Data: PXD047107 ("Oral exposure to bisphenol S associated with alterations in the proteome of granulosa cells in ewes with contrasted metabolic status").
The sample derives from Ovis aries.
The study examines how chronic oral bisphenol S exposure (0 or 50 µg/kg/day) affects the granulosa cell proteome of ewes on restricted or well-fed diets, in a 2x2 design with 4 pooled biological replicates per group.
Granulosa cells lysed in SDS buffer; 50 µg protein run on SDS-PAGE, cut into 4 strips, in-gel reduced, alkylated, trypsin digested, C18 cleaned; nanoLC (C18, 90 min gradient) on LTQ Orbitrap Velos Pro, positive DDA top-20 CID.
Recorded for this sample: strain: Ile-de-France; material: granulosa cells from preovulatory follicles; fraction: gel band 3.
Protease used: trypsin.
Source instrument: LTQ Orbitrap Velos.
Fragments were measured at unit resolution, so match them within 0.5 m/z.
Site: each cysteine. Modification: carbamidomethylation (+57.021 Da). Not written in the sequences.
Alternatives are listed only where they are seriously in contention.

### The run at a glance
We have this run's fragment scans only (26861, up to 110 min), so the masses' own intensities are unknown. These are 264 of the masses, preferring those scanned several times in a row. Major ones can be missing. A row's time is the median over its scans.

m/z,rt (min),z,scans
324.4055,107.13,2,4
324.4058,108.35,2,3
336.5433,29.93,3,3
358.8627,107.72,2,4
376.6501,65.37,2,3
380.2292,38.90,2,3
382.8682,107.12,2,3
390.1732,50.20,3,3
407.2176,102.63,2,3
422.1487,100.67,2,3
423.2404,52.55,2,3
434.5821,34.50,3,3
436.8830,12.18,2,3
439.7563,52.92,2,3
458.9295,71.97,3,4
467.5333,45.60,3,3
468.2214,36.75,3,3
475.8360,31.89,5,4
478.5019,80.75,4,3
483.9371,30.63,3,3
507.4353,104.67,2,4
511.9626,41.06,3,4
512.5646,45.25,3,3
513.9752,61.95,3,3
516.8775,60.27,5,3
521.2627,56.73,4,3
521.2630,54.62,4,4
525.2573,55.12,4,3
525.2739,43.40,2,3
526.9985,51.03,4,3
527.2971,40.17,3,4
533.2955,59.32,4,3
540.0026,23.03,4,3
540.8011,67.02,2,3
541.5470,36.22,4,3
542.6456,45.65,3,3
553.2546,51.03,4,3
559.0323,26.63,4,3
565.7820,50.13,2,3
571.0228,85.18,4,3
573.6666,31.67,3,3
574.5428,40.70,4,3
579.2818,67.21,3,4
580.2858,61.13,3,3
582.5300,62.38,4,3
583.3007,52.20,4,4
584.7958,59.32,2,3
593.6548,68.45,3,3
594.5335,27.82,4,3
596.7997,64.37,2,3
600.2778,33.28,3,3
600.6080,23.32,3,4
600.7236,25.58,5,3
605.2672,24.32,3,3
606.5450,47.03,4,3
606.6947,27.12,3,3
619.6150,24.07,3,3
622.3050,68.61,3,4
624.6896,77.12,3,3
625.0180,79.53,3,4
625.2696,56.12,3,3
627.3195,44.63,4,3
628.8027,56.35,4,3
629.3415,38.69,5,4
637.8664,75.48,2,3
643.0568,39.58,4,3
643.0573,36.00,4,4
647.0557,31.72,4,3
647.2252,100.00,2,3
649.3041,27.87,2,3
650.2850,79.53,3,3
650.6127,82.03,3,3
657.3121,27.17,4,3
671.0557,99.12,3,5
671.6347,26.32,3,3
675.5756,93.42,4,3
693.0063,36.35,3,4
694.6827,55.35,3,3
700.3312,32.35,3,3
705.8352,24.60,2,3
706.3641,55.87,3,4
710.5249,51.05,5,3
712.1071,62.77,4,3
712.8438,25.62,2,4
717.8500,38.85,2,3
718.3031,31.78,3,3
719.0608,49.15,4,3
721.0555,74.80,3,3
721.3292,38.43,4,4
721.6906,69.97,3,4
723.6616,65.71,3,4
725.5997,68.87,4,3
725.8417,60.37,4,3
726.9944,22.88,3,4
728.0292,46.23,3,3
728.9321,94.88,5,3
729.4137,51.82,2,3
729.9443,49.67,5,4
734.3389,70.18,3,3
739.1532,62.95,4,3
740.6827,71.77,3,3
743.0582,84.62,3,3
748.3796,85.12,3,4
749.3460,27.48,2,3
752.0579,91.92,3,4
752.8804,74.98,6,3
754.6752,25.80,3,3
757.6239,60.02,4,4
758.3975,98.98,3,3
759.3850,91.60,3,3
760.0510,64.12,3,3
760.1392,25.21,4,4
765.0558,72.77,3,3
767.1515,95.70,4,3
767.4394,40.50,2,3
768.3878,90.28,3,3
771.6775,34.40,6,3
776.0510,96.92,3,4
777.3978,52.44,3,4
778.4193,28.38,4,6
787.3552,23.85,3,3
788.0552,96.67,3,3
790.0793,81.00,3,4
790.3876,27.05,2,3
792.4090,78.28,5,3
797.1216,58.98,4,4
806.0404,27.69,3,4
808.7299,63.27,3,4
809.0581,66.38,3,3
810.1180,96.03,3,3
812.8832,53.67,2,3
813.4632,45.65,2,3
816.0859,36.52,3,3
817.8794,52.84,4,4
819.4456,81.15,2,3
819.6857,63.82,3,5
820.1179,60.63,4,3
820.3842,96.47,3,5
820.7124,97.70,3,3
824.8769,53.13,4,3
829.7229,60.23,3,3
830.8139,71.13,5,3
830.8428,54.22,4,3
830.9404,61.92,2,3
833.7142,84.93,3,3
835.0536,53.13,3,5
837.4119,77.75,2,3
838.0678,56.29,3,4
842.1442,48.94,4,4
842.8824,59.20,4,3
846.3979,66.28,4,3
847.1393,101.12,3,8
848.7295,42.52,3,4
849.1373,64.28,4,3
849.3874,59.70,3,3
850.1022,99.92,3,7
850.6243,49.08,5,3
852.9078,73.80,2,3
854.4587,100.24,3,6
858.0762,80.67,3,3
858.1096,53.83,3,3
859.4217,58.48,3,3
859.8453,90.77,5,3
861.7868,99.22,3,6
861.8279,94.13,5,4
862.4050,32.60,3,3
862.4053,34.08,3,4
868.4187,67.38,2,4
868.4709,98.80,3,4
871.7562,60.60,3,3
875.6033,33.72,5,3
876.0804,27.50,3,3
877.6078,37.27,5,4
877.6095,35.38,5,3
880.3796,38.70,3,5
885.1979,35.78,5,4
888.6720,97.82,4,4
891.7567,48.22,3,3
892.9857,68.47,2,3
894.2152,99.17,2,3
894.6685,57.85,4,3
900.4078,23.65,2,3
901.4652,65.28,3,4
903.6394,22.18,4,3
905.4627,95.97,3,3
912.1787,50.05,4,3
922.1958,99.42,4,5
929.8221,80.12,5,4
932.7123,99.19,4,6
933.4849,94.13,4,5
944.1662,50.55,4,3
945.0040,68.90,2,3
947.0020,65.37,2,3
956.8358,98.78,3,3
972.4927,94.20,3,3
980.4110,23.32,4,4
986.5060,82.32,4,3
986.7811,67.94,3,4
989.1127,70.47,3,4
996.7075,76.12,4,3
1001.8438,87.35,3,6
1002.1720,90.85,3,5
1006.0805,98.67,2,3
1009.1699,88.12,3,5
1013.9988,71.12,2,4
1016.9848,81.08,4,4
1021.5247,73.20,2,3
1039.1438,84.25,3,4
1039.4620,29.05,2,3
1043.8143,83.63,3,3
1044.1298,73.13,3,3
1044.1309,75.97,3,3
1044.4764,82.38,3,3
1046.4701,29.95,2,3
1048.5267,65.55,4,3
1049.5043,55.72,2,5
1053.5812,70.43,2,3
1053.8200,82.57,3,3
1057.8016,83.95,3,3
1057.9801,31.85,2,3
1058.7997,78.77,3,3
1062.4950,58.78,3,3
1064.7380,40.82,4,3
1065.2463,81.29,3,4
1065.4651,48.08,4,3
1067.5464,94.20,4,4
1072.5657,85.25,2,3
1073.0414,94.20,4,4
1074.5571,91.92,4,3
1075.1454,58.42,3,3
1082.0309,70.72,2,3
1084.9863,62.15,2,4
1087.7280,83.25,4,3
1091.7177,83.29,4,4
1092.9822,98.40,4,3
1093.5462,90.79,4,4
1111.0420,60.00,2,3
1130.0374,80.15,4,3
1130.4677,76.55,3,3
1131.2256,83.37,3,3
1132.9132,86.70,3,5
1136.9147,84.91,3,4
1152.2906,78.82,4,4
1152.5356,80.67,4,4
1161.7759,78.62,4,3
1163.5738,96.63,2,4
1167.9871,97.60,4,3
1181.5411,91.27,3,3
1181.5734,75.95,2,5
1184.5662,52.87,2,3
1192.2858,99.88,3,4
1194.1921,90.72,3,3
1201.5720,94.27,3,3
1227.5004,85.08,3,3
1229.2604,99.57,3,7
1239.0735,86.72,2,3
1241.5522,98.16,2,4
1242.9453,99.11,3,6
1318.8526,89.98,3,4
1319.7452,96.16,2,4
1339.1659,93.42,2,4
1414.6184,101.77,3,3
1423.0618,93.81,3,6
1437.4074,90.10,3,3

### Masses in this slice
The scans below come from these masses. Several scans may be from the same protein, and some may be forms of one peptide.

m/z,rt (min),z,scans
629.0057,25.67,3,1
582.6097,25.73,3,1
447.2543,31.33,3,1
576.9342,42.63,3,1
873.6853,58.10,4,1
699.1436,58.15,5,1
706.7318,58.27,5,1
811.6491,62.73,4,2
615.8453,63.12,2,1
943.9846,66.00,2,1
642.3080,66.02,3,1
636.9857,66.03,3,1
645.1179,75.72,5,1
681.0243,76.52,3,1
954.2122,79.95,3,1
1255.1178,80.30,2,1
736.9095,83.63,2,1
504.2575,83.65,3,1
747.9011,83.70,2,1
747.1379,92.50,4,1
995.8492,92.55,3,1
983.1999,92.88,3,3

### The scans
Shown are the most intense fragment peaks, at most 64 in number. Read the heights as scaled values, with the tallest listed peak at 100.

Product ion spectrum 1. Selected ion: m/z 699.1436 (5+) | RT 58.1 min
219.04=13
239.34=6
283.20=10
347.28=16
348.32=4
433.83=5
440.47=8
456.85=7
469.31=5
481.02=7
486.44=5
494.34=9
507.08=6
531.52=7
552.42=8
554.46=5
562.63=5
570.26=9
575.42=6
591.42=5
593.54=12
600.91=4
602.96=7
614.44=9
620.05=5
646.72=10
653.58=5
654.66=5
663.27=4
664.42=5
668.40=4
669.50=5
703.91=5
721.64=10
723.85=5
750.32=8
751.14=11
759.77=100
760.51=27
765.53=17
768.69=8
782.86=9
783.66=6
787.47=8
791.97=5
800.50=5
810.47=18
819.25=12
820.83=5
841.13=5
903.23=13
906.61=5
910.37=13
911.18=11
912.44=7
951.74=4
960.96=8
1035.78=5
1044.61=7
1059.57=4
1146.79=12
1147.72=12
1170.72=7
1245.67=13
Interpretation: AFQFVETHGEVCPANWTPESPTIKPHPTASR
Confidence: high
Other contenders: nothing close
Ions assigned: 347.28: b3 | 481.02: b8++ | 494.34: b4 | 531.52: y5 | 554.46: y10++ | 575.42: b5-H2O | 593.54: b5 | 602.96: y11++ | 646.72: y12++ | 668.40: y6 | 759.77: y14++ | 765.53: y7 | 782.86: y21+++ | 787.47: b14++ | 903.23: y16++ | 1245.67: b11

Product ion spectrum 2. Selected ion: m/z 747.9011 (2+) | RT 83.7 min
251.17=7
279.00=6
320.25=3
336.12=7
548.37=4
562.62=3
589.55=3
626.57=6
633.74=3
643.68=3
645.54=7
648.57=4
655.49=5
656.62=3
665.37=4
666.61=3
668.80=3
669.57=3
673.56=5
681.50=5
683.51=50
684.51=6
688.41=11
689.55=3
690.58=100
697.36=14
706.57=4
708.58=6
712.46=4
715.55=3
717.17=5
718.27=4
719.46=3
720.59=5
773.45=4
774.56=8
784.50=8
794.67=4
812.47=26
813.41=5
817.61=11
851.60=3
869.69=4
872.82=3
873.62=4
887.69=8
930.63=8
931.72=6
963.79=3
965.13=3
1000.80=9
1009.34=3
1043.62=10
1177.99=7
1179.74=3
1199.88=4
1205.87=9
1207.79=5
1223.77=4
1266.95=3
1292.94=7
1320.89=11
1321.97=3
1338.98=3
Interpretation: DYGVLLEGPGLALR with a sodium ion in place of a proton (+21.982 Da) (unlocalised)
Confidence: fairly high
Other contenders: nothing close
Ions assigned: 251.17: a2 | 336.12: b3 | 548.37: b5 | 626.57: y6 | 683.51: y7 | 684.51: y7 iso1 | 690.58: y13++ | 784.50: a7 | 812.47: b7 | 813.41: b7 iso1 | 817.61: y8-NH3 | 851.60: b8-H2O | 930.63: y9-NH3 | 1043.62: y10-NH3 | 1207.79: b12 | 1320.89: b13 | 1321.97: b13 iso1

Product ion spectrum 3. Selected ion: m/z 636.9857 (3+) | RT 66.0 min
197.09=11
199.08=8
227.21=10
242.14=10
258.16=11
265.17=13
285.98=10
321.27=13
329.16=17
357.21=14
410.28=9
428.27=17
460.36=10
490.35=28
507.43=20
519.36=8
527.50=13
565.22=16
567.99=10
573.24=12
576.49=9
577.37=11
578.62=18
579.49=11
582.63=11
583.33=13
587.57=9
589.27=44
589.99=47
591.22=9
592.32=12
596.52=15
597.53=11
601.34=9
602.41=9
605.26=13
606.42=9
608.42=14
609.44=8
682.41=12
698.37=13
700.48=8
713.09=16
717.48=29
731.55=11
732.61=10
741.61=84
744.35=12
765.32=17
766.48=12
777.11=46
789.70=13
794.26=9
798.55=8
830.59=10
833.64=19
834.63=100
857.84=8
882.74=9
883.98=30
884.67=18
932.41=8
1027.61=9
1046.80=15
Interpretation: AAVDAGFVPNDLQVGQTGK and a sodium ion in place of a proton (+21.982 Da), position not fixed by the fragments
Confidence: fairly high
Other contenders: nothing close
Ions assigned: 242.14: b3 | 357.21: b4 | 410.28: b5-H2O | 428.27: b5 | 490.35: y5 | 589.27: y6 | 589.99: y11++ | 700.48: y7-NH3 | 713.09: y13++ | 717.48: y7 | 741.61: y14++ | 777.11: y15++ | 830.59: y8 | 834.63: y16++ | 883.98: y17++

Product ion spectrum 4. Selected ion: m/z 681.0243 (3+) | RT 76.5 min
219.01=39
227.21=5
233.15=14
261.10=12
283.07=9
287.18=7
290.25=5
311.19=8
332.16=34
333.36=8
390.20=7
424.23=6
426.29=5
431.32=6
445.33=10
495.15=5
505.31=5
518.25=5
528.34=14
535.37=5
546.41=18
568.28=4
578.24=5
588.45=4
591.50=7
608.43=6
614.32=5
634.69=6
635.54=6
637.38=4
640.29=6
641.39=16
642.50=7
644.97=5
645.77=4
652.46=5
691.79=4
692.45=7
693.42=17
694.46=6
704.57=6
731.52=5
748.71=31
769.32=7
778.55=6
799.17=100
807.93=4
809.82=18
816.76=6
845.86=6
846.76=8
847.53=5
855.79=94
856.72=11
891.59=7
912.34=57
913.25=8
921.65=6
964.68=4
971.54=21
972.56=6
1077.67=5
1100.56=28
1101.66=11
Interpretation: AFIITINSFGTELSKEDR
Confidence: fairly high
Other contenders: nothing close
Ions assigned: 219.01: b2 | 290.25: y2 | 332.16: b3 | 445.33: b4 | 528.34: b5-H2O | 546.41: b5 | 591.50: y10++ | 641.39: b6-H2O | 642.50: b6-H2O iso1 | 691.79: y12++ | 704.57: b13++ | 748.71: y13++ | 799.17: y14++ | 846.76: y15-H2O++ or y15-NH3++ | 855.79: y15++ | 912.34: y16++

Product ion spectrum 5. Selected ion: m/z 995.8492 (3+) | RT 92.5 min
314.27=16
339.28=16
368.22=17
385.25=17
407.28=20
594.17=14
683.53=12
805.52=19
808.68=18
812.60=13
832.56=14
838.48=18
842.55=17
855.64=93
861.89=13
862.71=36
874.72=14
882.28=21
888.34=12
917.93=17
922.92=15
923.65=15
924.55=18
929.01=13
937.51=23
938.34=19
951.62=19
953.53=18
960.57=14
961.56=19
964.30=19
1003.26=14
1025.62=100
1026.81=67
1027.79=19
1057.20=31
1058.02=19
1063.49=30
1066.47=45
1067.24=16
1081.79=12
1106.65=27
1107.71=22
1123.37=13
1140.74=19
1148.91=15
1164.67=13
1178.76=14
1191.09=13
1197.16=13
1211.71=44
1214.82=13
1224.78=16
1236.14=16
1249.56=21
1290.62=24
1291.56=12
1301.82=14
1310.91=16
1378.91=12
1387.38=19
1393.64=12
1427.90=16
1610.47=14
Interpretation: no peptide assigned

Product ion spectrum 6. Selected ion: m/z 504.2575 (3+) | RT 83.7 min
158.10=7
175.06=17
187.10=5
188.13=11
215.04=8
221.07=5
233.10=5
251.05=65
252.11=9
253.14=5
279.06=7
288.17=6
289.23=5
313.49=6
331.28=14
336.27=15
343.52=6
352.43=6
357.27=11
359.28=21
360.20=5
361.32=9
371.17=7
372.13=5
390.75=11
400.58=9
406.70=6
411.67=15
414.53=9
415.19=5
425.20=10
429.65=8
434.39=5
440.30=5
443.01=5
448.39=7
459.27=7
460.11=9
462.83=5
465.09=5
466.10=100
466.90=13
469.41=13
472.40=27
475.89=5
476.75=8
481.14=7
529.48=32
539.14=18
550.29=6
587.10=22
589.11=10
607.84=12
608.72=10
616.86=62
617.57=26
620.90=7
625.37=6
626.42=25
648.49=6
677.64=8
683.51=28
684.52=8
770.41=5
Interpretation: unidentified

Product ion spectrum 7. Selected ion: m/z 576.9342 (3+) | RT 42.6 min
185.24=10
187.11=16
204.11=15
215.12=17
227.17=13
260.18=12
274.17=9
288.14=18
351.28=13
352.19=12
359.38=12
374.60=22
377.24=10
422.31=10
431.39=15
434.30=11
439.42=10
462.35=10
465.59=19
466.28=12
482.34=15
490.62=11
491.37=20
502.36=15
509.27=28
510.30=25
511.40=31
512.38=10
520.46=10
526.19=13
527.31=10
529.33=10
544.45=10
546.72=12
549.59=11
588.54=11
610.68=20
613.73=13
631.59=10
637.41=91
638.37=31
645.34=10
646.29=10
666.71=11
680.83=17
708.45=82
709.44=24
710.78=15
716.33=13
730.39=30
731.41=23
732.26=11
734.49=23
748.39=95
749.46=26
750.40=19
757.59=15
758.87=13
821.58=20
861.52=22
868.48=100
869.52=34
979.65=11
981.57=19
Interpretation: (-17.03)-QFNHTHICAGASAFGK
Confidence: high
Other contenders: nothing close
Ions assigned: 204.11: y2 | 351.28: y3 | 422.31: y4 | 431.39: b7++ | 482.34: a4 or y10-H2O++ | 491.37: y10++ or y5-H2O | 509.27: y5 | 511.40: b8++ | 546.72: b9++ | 610.68: y12++ or b11++ | 637.41: y7 | 638.37: y7 iso1 | 708.45: y8 | 709.44: y8 iso1 | 730.39: b6-H2O | 748.39: b6 | 749.46: b6 iso1 | 861.52: b7 | 868.48: y9 | 869.52: y9 iso1 | 981.57: y10

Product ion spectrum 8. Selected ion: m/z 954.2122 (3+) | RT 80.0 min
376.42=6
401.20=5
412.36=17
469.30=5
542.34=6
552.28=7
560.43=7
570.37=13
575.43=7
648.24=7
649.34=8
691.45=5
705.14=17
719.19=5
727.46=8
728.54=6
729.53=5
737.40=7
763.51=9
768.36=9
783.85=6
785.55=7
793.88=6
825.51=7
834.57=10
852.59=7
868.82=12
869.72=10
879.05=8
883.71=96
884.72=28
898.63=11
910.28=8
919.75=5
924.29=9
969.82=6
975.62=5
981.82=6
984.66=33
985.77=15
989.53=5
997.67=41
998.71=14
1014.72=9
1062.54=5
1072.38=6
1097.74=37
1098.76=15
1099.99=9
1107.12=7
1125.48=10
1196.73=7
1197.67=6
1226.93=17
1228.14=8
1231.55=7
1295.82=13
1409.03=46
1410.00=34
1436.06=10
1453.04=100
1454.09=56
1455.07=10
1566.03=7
Interpretation: VLVAQHDAYKGLLPEELTPLILATQK
Confidence: high
Other contenders: nothing close
Ions assigned: 376.42: y3 | 560.43: y5 | 705.14: b13++ | 763.51: b7 | 783.85: y14++ | 834.57: b8 | 868.82: y16++ | 883.71: y8 | 884.72: y8 iso1 | 984.66: y9 | 985.77: y9 iso1 | 989.53: b18++ | 997.67: b9 | 998.71: b9 iso1 | 1097.74: y10 | 1098.76: y10 iso1 | 1107.12: y20++ | 1125.48: b10 | 1226.93: y11 | 1295.82: b12 | 1409.03: b13 | 1410.00: b13 iso1 | 1453.04: y13 | 1454.09: y13 iso1 | 1566.03: y14

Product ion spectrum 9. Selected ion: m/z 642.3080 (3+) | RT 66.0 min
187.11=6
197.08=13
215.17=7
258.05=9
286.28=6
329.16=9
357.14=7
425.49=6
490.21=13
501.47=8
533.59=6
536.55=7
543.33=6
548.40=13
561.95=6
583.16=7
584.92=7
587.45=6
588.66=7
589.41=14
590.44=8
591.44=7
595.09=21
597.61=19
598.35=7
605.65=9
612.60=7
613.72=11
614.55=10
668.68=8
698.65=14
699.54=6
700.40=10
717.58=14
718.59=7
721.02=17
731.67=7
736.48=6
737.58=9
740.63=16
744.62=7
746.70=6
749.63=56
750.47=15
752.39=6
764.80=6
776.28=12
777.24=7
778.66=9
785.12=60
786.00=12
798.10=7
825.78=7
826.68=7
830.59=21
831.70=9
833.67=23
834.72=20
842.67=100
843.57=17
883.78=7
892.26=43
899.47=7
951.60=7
Compared with scan 3, the neutral mass is about 15.97 Da heavier. Recurring here: scan 3's b4, y5, y6, y7 and y8. Shifted by that mass, divided by the ion's charge: that scan's y13++ to 721.02, y14++ to 749.63, y15++ to 785.12, y16++ to 842.67, y17++ to 892.26.
Interpretation: AAVDAGFVPNDLQVGQTGK plus a calcium ion in place of two protons (+37.947 Da), site not determined
Confidence: fairly high
Other contenders: nothing close
Ions assigned: 357.14: b4 | 490.21: y5 | 548.40: b11++ | 589.41: y6 | 700.40: y7-NH3 | 717.58: y7 | 721.02: y13++ | 740.63: y14-H2O++ | 749.63: y14++ | 785.12: y15++ | 830.59: y8 | 831.70: y8 iso1 | 833.67: y16-H2O++ | 842.67: y16++ | 892.26: y17++

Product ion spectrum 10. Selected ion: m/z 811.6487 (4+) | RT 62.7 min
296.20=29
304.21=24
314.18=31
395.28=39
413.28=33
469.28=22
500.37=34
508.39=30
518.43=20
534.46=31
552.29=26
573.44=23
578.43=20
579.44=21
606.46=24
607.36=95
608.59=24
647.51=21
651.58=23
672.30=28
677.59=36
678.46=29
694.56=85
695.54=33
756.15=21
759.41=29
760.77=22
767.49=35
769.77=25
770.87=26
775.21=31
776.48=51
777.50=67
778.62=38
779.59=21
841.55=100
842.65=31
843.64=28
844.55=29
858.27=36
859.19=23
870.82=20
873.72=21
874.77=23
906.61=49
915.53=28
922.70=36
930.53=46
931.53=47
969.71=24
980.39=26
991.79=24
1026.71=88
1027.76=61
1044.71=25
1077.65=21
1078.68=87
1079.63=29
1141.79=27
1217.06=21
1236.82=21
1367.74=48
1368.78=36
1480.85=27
Interpretation: no reliable match

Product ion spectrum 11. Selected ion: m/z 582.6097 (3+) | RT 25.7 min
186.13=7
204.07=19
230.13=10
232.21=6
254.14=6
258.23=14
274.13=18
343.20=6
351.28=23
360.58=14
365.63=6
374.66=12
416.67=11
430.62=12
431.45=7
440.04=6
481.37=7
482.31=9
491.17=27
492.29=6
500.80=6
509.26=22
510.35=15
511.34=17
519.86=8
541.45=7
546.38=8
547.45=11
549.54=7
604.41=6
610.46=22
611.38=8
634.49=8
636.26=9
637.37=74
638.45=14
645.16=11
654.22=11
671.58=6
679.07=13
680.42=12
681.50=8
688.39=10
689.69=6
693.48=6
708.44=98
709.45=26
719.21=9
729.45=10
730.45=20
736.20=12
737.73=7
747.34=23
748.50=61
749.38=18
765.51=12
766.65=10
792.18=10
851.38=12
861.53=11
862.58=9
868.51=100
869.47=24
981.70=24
Against scan 7, this peptide measures about 17.03 Da heavier. The peaks in common include scan 7's y2, y3, y7, y8, y9 and y10. Shifted by that mass, divided by the ion's charge: that scan's b6 to 765.51, b7++ to 440.04, b8++ to 519.86.
Interpretation: QFNHTHICAGASAFGK
Confidence: high
Other contenders: nothing close
Ions assigned: 186.13: y2-H2O | 204.07: y2 | 258.23: b2-H2O | 351.28: y3 | 440.04: b7++ | 509.26: y5 or b4-H2O | 519.86: b8++ | 546.38: b9-H2O++ | 637.37: y7 | 638.45: y7 iso1 | 679.07: y13++ | 708.44: y8 | 709.45: y8 iso1 | 736.20: y14++ | 747.34: b6-H2O | 748.50: b6-NH3 | 749.38: b6-NH3 iso1 | 765.51: b6 | 861.53: b7-NH3 | 868.51: y9 | 869.47: y9 iso1 | 981.70: y10

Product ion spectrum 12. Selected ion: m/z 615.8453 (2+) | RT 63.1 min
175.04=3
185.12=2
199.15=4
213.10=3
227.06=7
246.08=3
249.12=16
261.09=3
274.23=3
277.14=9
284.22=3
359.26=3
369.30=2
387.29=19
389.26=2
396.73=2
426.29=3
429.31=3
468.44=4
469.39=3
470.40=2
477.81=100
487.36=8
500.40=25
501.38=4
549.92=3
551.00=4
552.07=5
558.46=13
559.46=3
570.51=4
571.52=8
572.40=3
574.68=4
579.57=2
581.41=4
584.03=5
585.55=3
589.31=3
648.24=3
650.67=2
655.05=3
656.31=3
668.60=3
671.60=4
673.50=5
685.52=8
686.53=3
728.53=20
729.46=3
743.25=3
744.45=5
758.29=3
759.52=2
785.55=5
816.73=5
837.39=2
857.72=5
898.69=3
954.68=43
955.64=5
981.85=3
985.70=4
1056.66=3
Interpretation: LYPEGLAQLAR
Confidence: high
Other contenders: nothing close
Ions assigned: 277.14: b2 | 359.26: y3 | 429.31: y8++ | 477.81: y9++ | 487.36: y4 | 558.46: y5 | 671.60: y6 | 673.50: b6 | 728.53: y7 | 729.46: y7 iso1 | 744.45: b7 | 954.68: y9 | 955.64: y9 iso1 | 985.70: b9 | 1056.66: b10

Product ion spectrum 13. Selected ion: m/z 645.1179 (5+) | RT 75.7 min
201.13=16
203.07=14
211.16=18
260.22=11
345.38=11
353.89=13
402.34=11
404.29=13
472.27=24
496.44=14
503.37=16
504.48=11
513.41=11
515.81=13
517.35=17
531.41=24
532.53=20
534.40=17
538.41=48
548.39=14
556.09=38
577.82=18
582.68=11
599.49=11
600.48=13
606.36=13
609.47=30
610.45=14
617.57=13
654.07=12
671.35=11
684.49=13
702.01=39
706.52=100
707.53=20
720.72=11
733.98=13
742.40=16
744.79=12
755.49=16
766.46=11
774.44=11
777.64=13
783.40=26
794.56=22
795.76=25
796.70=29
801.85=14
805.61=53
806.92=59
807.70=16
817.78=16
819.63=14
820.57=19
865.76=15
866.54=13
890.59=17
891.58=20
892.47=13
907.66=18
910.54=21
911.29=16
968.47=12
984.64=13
Interpretation: TTGIVMDSGDGVTHTVPIYEGYALPHAILR with a calcium ion in place of two protons (+37.947 Da) (unlocalised)
Confidence: low
Other contenders: nothing close
Ions assigned: 203.07: b2 | 260.22: b3 | 353.89: y6++ | 472.27: b5 or y4 | 556.09: y10++ | 609.47: y5 | 610.45: y5 iso1 | 702.01: y12++ | 706.52: y6 | 707.53: y6 iso1 | 805.61: b16++ | 819.63: y7 | 890.59: y8 | 910.54: b18++

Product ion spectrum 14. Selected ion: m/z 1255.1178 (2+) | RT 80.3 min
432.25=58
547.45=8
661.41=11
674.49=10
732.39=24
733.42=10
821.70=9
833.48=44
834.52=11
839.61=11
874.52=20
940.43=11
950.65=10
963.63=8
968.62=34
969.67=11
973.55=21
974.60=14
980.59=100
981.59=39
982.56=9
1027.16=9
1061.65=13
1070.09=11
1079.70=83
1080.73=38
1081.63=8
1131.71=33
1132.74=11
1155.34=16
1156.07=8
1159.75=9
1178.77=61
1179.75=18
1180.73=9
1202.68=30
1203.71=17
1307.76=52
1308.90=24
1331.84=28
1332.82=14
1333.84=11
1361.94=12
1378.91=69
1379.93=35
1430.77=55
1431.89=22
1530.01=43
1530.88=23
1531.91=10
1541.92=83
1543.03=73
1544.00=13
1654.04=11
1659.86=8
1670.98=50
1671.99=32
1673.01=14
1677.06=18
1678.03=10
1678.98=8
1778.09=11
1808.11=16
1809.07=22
Interpretation: SLGISPFHEYAEVVFTANDSGLR
Confidence: high
Other contenders: nothing close
Ions assigned: 432.25: y4 | 547.45: y5 | 661.41: y6 | 674.49: a7 | 732.39: y7 | 733.42: y7 iso1 | 821.70: b8-H2O | 833.48: y8 | 834.52: y8 iso1 | 839.61: b8 | 950.65: b9-H2O | 963.63: y9-NH3 | 968.62: b9 | 969.67: b9 iso1 | 980.59: y9 | 981.59: y9 iso1 | 1061.65: y10-H2O | 1070.09: y19++ | 1079.70: y10 | 1080.73: y10 iso1 | 1131.71: b10 | 1132.74: b10 iso1 | 1155.34: y21++ | 1178.77: y11 | 1179.75: y11 iso1 | 1202.68: b11 | 1203.71: b11 iso1 | 1307.76: y12 | 1308.90: y12 iso1 | 1331.84: b12 | 1332.82: b12 iso1 | 1378.91: y13 | 1379.93: y13 iso1 | 1430.77: b13 | 1431.89: b13 iso1 | 1530.01: b14 | 1530.88: b14 iso1 | 1541.92: y14 | 1543.03: y14 iso1 | 1670.98: y15 | 1671.99: y15 iso1 | 1677.06: b15 | 1678.03: b15 iso1 | 1778.09: b16 | 1808.11: y16 | 1809.07: y16 iso1

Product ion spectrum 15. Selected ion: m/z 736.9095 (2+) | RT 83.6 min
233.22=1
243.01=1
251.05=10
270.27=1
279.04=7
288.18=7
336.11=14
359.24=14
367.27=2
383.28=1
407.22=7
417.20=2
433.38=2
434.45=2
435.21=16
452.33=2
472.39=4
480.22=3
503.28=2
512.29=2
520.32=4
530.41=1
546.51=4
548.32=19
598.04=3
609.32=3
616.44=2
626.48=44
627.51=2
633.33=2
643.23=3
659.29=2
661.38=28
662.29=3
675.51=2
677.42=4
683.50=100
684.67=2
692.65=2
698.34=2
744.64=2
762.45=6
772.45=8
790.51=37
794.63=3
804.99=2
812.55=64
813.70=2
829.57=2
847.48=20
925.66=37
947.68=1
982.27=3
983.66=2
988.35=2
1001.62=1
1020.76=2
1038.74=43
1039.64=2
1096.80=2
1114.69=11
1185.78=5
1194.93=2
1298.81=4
Compared with scan 2, this peptide measures about 21.98 Da lighter. Shared peaks include that scan's b3, b5, y6 and y7. Moved by the same mass: that scan's b7 to 790.51, b12 to 1185.78, b13 to 1298.81.
Interpretation: DYGVLLEGPGLALR
Confidence: high
Other contenders: nothing close
Ions assigned: 251.05: a2 | 279.04: b2 | 288.18: y2 | 336.11: b3 | 359.24: y3 | 407.22: a4 | 417.20: b4-H2O | 435.21: b4 | 472.39: y4 | 512.29: y5-NH3 | 520.32: a5 | 548.32: b5 | 598.04: y12++ | 626.48: y6 | 627.51: y6 iso1 | 633.33: a6 | 661.38: b6 | 662.29: b6 iso1 | 683.50: y7 | 684.67: y7 iso1 | 762.45: a7 | 772.45: b7-H2O | 790.51: b7 | 794.63: y8-H2O | 812.55: y8 | 813.70: y8 iso1 | 829.57: b8-H2O | 847.48: b8 | 925.66: y9 | 1038.74: y10 | 1039.64: y10 iso1 | 1114.69: b11 | 1185.78: b12 | 1194.93: y12 | 1298.81: b13

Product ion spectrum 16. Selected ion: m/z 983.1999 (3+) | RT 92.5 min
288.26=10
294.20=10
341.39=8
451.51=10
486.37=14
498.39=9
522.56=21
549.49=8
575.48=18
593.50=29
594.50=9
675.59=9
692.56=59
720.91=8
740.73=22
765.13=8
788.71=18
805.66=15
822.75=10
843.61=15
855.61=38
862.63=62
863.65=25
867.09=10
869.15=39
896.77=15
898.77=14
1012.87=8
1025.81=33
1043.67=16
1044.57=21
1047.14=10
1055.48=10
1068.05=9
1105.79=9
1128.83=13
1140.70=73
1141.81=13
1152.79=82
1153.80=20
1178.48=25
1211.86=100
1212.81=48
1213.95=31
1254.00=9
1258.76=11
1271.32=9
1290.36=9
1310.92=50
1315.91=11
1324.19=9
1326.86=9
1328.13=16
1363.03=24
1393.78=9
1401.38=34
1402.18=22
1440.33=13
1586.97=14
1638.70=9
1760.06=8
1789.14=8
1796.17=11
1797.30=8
Interpretation: TIVAINKDPEAPIFQVADYGIVADLFK
Confidence: high
Other contenders: nothing close
Ions assigned: 294.20: y2 | 498.39: b5 | 522.56: y4 | 575.48: y5-H2O | 593.50: y5 | 675.59: y6-NH3 | 692.56: y6 | 740.73: b7 | 788.71: y7-NH3 | 805.66: y7 | 855.61: b8 or y23+++ | 862.63: y8 | 863.65: y8 iso1 | 869.15: b16++ | 898.77: y16++ | 1025.81: y9 | 1043.67: b19++ | 1047.14: y19++ | 1128.83: b21++ | 1140.70: y10 | 1141.81: y10 iso1 | 1152.79: b11 | 1153.80: b11 iso1 | 1178.48: b22++ | 1211.86: y11 | 1212.81: y11 iso1 | 1271.32: b24++ | 1310.92: y12 | 1328.13: b25++ | 1363.03: b13 | 1401.38: b26++ | 1796.17: y16 | 1797.30: y16 iso1

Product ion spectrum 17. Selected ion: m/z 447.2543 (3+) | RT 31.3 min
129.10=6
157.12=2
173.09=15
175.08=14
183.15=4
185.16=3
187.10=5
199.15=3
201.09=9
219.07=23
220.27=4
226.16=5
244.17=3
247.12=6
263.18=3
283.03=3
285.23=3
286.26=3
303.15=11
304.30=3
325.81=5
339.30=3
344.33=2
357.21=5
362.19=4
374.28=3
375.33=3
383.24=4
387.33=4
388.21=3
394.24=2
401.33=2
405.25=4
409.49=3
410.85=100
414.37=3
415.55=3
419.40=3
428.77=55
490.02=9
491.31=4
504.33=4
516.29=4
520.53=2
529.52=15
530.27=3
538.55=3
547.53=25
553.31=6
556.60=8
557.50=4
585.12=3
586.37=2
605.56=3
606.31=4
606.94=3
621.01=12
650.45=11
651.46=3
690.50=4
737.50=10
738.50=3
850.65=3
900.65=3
Interpretation: VFDKLSPLHQR
Confidence: high
Other contenders: nothing close
Ions assigned: 175.08: y1 | 219.07: a2 | 247.12: b2 | 303.15: y2 | 325.81: y5++ | 362.19: b3 | 394.24: b7++ | 490.02: y8++ | 547.53: y9++ | 553.31: y4 | 621.01: y10++ | 650.45: y5 | 651.46: y5 iso1 | 690.50: b6 | 737.50: y6 | 738.50: y6 iso1 | 900.65: b8

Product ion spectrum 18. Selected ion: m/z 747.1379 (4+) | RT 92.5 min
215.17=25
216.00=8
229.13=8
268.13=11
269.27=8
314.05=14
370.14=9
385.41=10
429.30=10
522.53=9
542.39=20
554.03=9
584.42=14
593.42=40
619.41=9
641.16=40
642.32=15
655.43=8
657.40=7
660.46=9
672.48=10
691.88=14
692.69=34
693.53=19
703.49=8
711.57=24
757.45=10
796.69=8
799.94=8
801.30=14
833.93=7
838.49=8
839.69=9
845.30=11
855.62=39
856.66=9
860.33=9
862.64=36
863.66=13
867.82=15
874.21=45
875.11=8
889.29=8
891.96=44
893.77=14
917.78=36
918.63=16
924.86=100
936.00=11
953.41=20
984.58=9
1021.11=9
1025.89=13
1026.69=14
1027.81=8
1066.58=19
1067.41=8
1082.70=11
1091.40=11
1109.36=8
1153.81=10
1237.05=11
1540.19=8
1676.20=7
Interpretation: unidentified

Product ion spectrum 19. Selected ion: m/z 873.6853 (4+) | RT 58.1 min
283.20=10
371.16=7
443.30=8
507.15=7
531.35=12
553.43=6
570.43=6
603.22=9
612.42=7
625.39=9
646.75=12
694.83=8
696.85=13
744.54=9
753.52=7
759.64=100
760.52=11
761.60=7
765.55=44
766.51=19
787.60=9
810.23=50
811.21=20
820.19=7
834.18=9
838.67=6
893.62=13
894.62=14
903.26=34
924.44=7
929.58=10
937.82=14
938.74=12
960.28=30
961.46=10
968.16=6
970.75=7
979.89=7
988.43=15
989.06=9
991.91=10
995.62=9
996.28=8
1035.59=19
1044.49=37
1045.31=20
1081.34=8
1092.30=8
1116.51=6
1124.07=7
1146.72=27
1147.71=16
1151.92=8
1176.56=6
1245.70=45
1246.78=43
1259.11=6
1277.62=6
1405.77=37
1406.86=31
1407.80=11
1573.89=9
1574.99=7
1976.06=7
The same neutral mass as scan 1, at another charge and at about the same time. The peaks in common include that scan's b11, b14++, y5, y7, y11++, y12++, y14++ and y16++.
Interpretation: AFQFVETHGEVCPANWTPESPTIKPHPTASR
Confidence: fairly high
Other contenders: nothing close
Ions assigned: 531.35: y5 | 603.22: y11++ | 646.75: y12++ | 696.85: y19+++ | 759.64: y14++ | 765.55: y7 | 766.51: y7 iso1 | 787.60: b14++ | 810.23: y15++ | 893.62: y8 | 903.26: y16++ | 924.44: y25+++ | 937.82: b16++ | 960.28: y17++ | 995.62: y18++ | 1044.49: y19++ | 1124.07: y20++ | 1146.72: b10 | 1147.71: b10 iso1 | 1245.70: b11 | 1246.78: b11 iso1 | 1405.77: b12 | 1406.86: b12 iso1

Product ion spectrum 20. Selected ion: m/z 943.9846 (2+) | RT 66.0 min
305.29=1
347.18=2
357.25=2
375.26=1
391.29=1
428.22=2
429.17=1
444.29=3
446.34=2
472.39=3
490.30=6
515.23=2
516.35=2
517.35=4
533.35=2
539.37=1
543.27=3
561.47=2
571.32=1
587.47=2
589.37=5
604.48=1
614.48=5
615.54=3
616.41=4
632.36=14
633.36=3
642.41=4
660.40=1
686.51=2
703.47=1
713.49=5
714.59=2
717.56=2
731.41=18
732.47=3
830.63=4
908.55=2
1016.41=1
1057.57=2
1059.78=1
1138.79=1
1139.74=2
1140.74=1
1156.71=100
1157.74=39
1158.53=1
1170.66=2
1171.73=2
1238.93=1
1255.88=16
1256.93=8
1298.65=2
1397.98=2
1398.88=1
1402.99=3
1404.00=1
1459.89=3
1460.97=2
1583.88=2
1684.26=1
Against scan 3, this peptide measures about 21.98 Da lighter. Shared peaks include scan 3's b5, y5, y6, y7 and y8.
Interpretation: AAVDAGFVPNDLQVGQTGK
Confidence: high
Other contenders: nothing close
Ions assigned: 428.22: b5 | 472.39: y5-H2O | 490.30: y5 | 589.37: y6 | 614.48: b7-H2O | 632.36: b7 | 633.36: b7 iso1 | 713.49: b8-H2O | 714.59: b8-H2O iso1 | 717.56: y7 | 731.41: b8 | 732.47: b8 iso1 | 830.63: y8 | 1156.71: y11 | 1157.74: y11 iso1 | 1255.88: y12 | 1256.93: y12 iso1 | 1298.65: b13 | 1397.98: b14 | 1398.88: b14 iso1 | 1402.99: y13 | 1404.00: y13 iso1 | 1459.89: y14 | 1460.97: y14 iso1

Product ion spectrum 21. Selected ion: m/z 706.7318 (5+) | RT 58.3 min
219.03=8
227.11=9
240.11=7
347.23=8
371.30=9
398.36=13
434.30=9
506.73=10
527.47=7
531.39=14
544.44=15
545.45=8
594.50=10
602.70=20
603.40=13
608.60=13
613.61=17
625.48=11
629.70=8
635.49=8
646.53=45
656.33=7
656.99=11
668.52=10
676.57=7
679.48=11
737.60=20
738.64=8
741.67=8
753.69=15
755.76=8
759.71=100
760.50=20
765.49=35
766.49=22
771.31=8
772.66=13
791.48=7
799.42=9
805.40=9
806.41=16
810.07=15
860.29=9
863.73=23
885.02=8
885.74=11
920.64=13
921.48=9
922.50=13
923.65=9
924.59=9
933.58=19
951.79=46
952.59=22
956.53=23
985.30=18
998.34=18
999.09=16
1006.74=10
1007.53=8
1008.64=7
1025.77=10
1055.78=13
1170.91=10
Compared with scan 19, this peptide measures about 37.91 Da heavier. Recurring here: that scan's y5, y7, y12++, y14++ and y15++. Shifted by that mass, divided by the ion's charge: that scan's b14++ to 806.41, b16++ to 956.53.
Interpretation: AFQFVETHGEVCPANWTPESPTIKPHPTASR with a potassium ion in place of a proton (+37.956 Da) (unlocalised)
Confidence: fairly high
Other contenders: nothing close
Ions assigned: 219.03: b2 | 347.23: b3 | 434.30: y4 | 531.39: y5 | 646.53: y12++ | 668.52: y6 | 759.71: y14++ | 765.49: y7 | 766.49: y7 iso1 | 806.41: b14++ | 810.07: y15++ | 863.73: b15++ | 956.53: b16++ | 1006.74: y9 | 1055.78: b18++

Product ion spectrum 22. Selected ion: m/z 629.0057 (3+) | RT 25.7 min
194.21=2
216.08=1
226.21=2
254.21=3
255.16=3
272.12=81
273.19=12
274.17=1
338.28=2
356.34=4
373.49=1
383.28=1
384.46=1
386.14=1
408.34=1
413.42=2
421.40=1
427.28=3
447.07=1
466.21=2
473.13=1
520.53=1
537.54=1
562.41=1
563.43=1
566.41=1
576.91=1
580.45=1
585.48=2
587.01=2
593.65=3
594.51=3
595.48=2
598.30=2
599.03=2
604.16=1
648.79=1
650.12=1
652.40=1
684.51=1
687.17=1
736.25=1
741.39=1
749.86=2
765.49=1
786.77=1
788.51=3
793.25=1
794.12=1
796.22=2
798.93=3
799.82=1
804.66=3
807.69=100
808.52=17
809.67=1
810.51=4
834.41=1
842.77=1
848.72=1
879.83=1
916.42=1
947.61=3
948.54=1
Interpretation: KLALQLHPDRNPDDPR
Confidence: medium
Other contenders: nothing close
Ions assigned: 254.21: y2-H2O | 255.16: y2-NH3 | 272.12: y2 | 749.86: b13++ | 804.66: b7 | 807.69: b14++

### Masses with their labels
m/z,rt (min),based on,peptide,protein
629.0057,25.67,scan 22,KLALQLHPDRNPDDPR (uncertain),"Alpha-2-HS-glycoprotein (A0A836APZ4), if the peptide is right"
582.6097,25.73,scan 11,QFNHTHICAGASAFGK,Electron transfer flavoprotein subunit alpha (A0A6P3EMP3)
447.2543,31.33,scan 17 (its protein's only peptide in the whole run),VFDKLSPLHQR,PSMB9 (rests on one peptide)
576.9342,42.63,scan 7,(-17.03)-QFNHTHICAGASAFGK,Electron transfer flavoprotein subunit alpha (A0A6P3EMP3)
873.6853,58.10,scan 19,AFQFVETHGEVCPANWTPESPTIKPHPTASR,"Thioredoxin-dependent peroxide reductase, mitochondrial (A0A835ZWC3)"
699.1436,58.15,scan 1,AFQFVETHGEVCPANWTPESPTIKPHPTASR,"Thioredoxin-dependent peroxide reductase, mitochondrial (A0A835ZWC3)"
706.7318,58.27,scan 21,AFQFVETHGEVCPANWTPESPTIKPHPTASR + a potassium ion in place of a proton (+37.956 Da) (site open),"Thioredoxin-dependent peroxide reductase, mitochondrial (A0A835ZWC3)"
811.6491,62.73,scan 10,not assigned,-
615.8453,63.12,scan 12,LYPEGLAQLAR,ATP6V0D1
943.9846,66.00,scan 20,AAVDAGFVPNDLQVGQTGK,Electron transfer flavoprotein subunit alpha (A0A6P3EMP3)
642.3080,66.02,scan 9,AAVDAGFVPNDLQVGQTGK + a calcium ion in place of two protons (+37.947 Da) (site open),Electron transfer flavoprotein subunit alpha (A0A6P3EMP3)
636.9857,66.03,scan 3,AAVDAGFVPNDLQVGQTGK + a sodium ion in place of a proton (+21.982 Da) (site open),Electron transfer flavoprotein subunit alpha (A0A6P3EMP3)
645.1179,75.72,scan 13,TTGIVMDSGDGVTHTVPIYEGYALPHAILR with a calcium ion in place of two protons (+37.947 Da); the site is not settled (only a guess),"ACTB, if the peptide is right"
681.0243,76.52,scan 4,AFIITINSFGTELSKEDR,ATP6V0D1
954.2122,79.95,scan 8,VLVAQHDAYKGLLPEELTPLILATQK,Electron transfer flavoprotein subunit alpha (A0A6P3EMP3)
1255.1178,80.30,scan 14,SLGISPFHEYAEVVFTANDSGLR,TTR
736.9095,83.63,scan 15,DYGVLLEGPGLALR,"Thioredoxin-dependent peroxide reductase, mitochondrial (A0A835ZWC3)"
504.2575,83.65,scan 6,not assigned,-
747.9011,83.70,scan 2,DYGVLLEGPGLALR with a sodium ion in place of a proton (+21.982 Da); the site is not settled,"Thioredoxin-dependent peroxide reductase, mitochondrial (A0A835ZWC3)"
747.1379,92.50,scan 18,not assigned,-
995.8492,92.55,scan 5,not assigned,-
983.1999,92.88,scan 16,TIVAINKDPEAPIFQVADYGIVADLFK,Electron transfer flavoprotein subunit alpha (A0A6P3EMP3)

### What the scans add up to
- Scans 1, 2, 15, 19 and 21: 2 peptides of Thioredoxin-dependent peroxide reductase, mitochondrial (JEQ12_011706, A0A835ZWC3). These scans cover residues 172-185 and 219-249 of its 497 residues.
- Scans 3, 7, 8, 9, 11, 16 and 20: 4 peptides of Electron transfer flavoprotein subunit alpha (JEQ12_007840, A0A6P3EMP3). These scans cover residues 76-117, 250-268 and 295-321 of its 333 residues.
- Scans 4 and 12: 2 peptides of ATPase H+ transporting V0 subunit d1 (ATP6V0D1, A0AC11DBP3). These scans cover residues 243-260 and 270-280 of its 374 residues.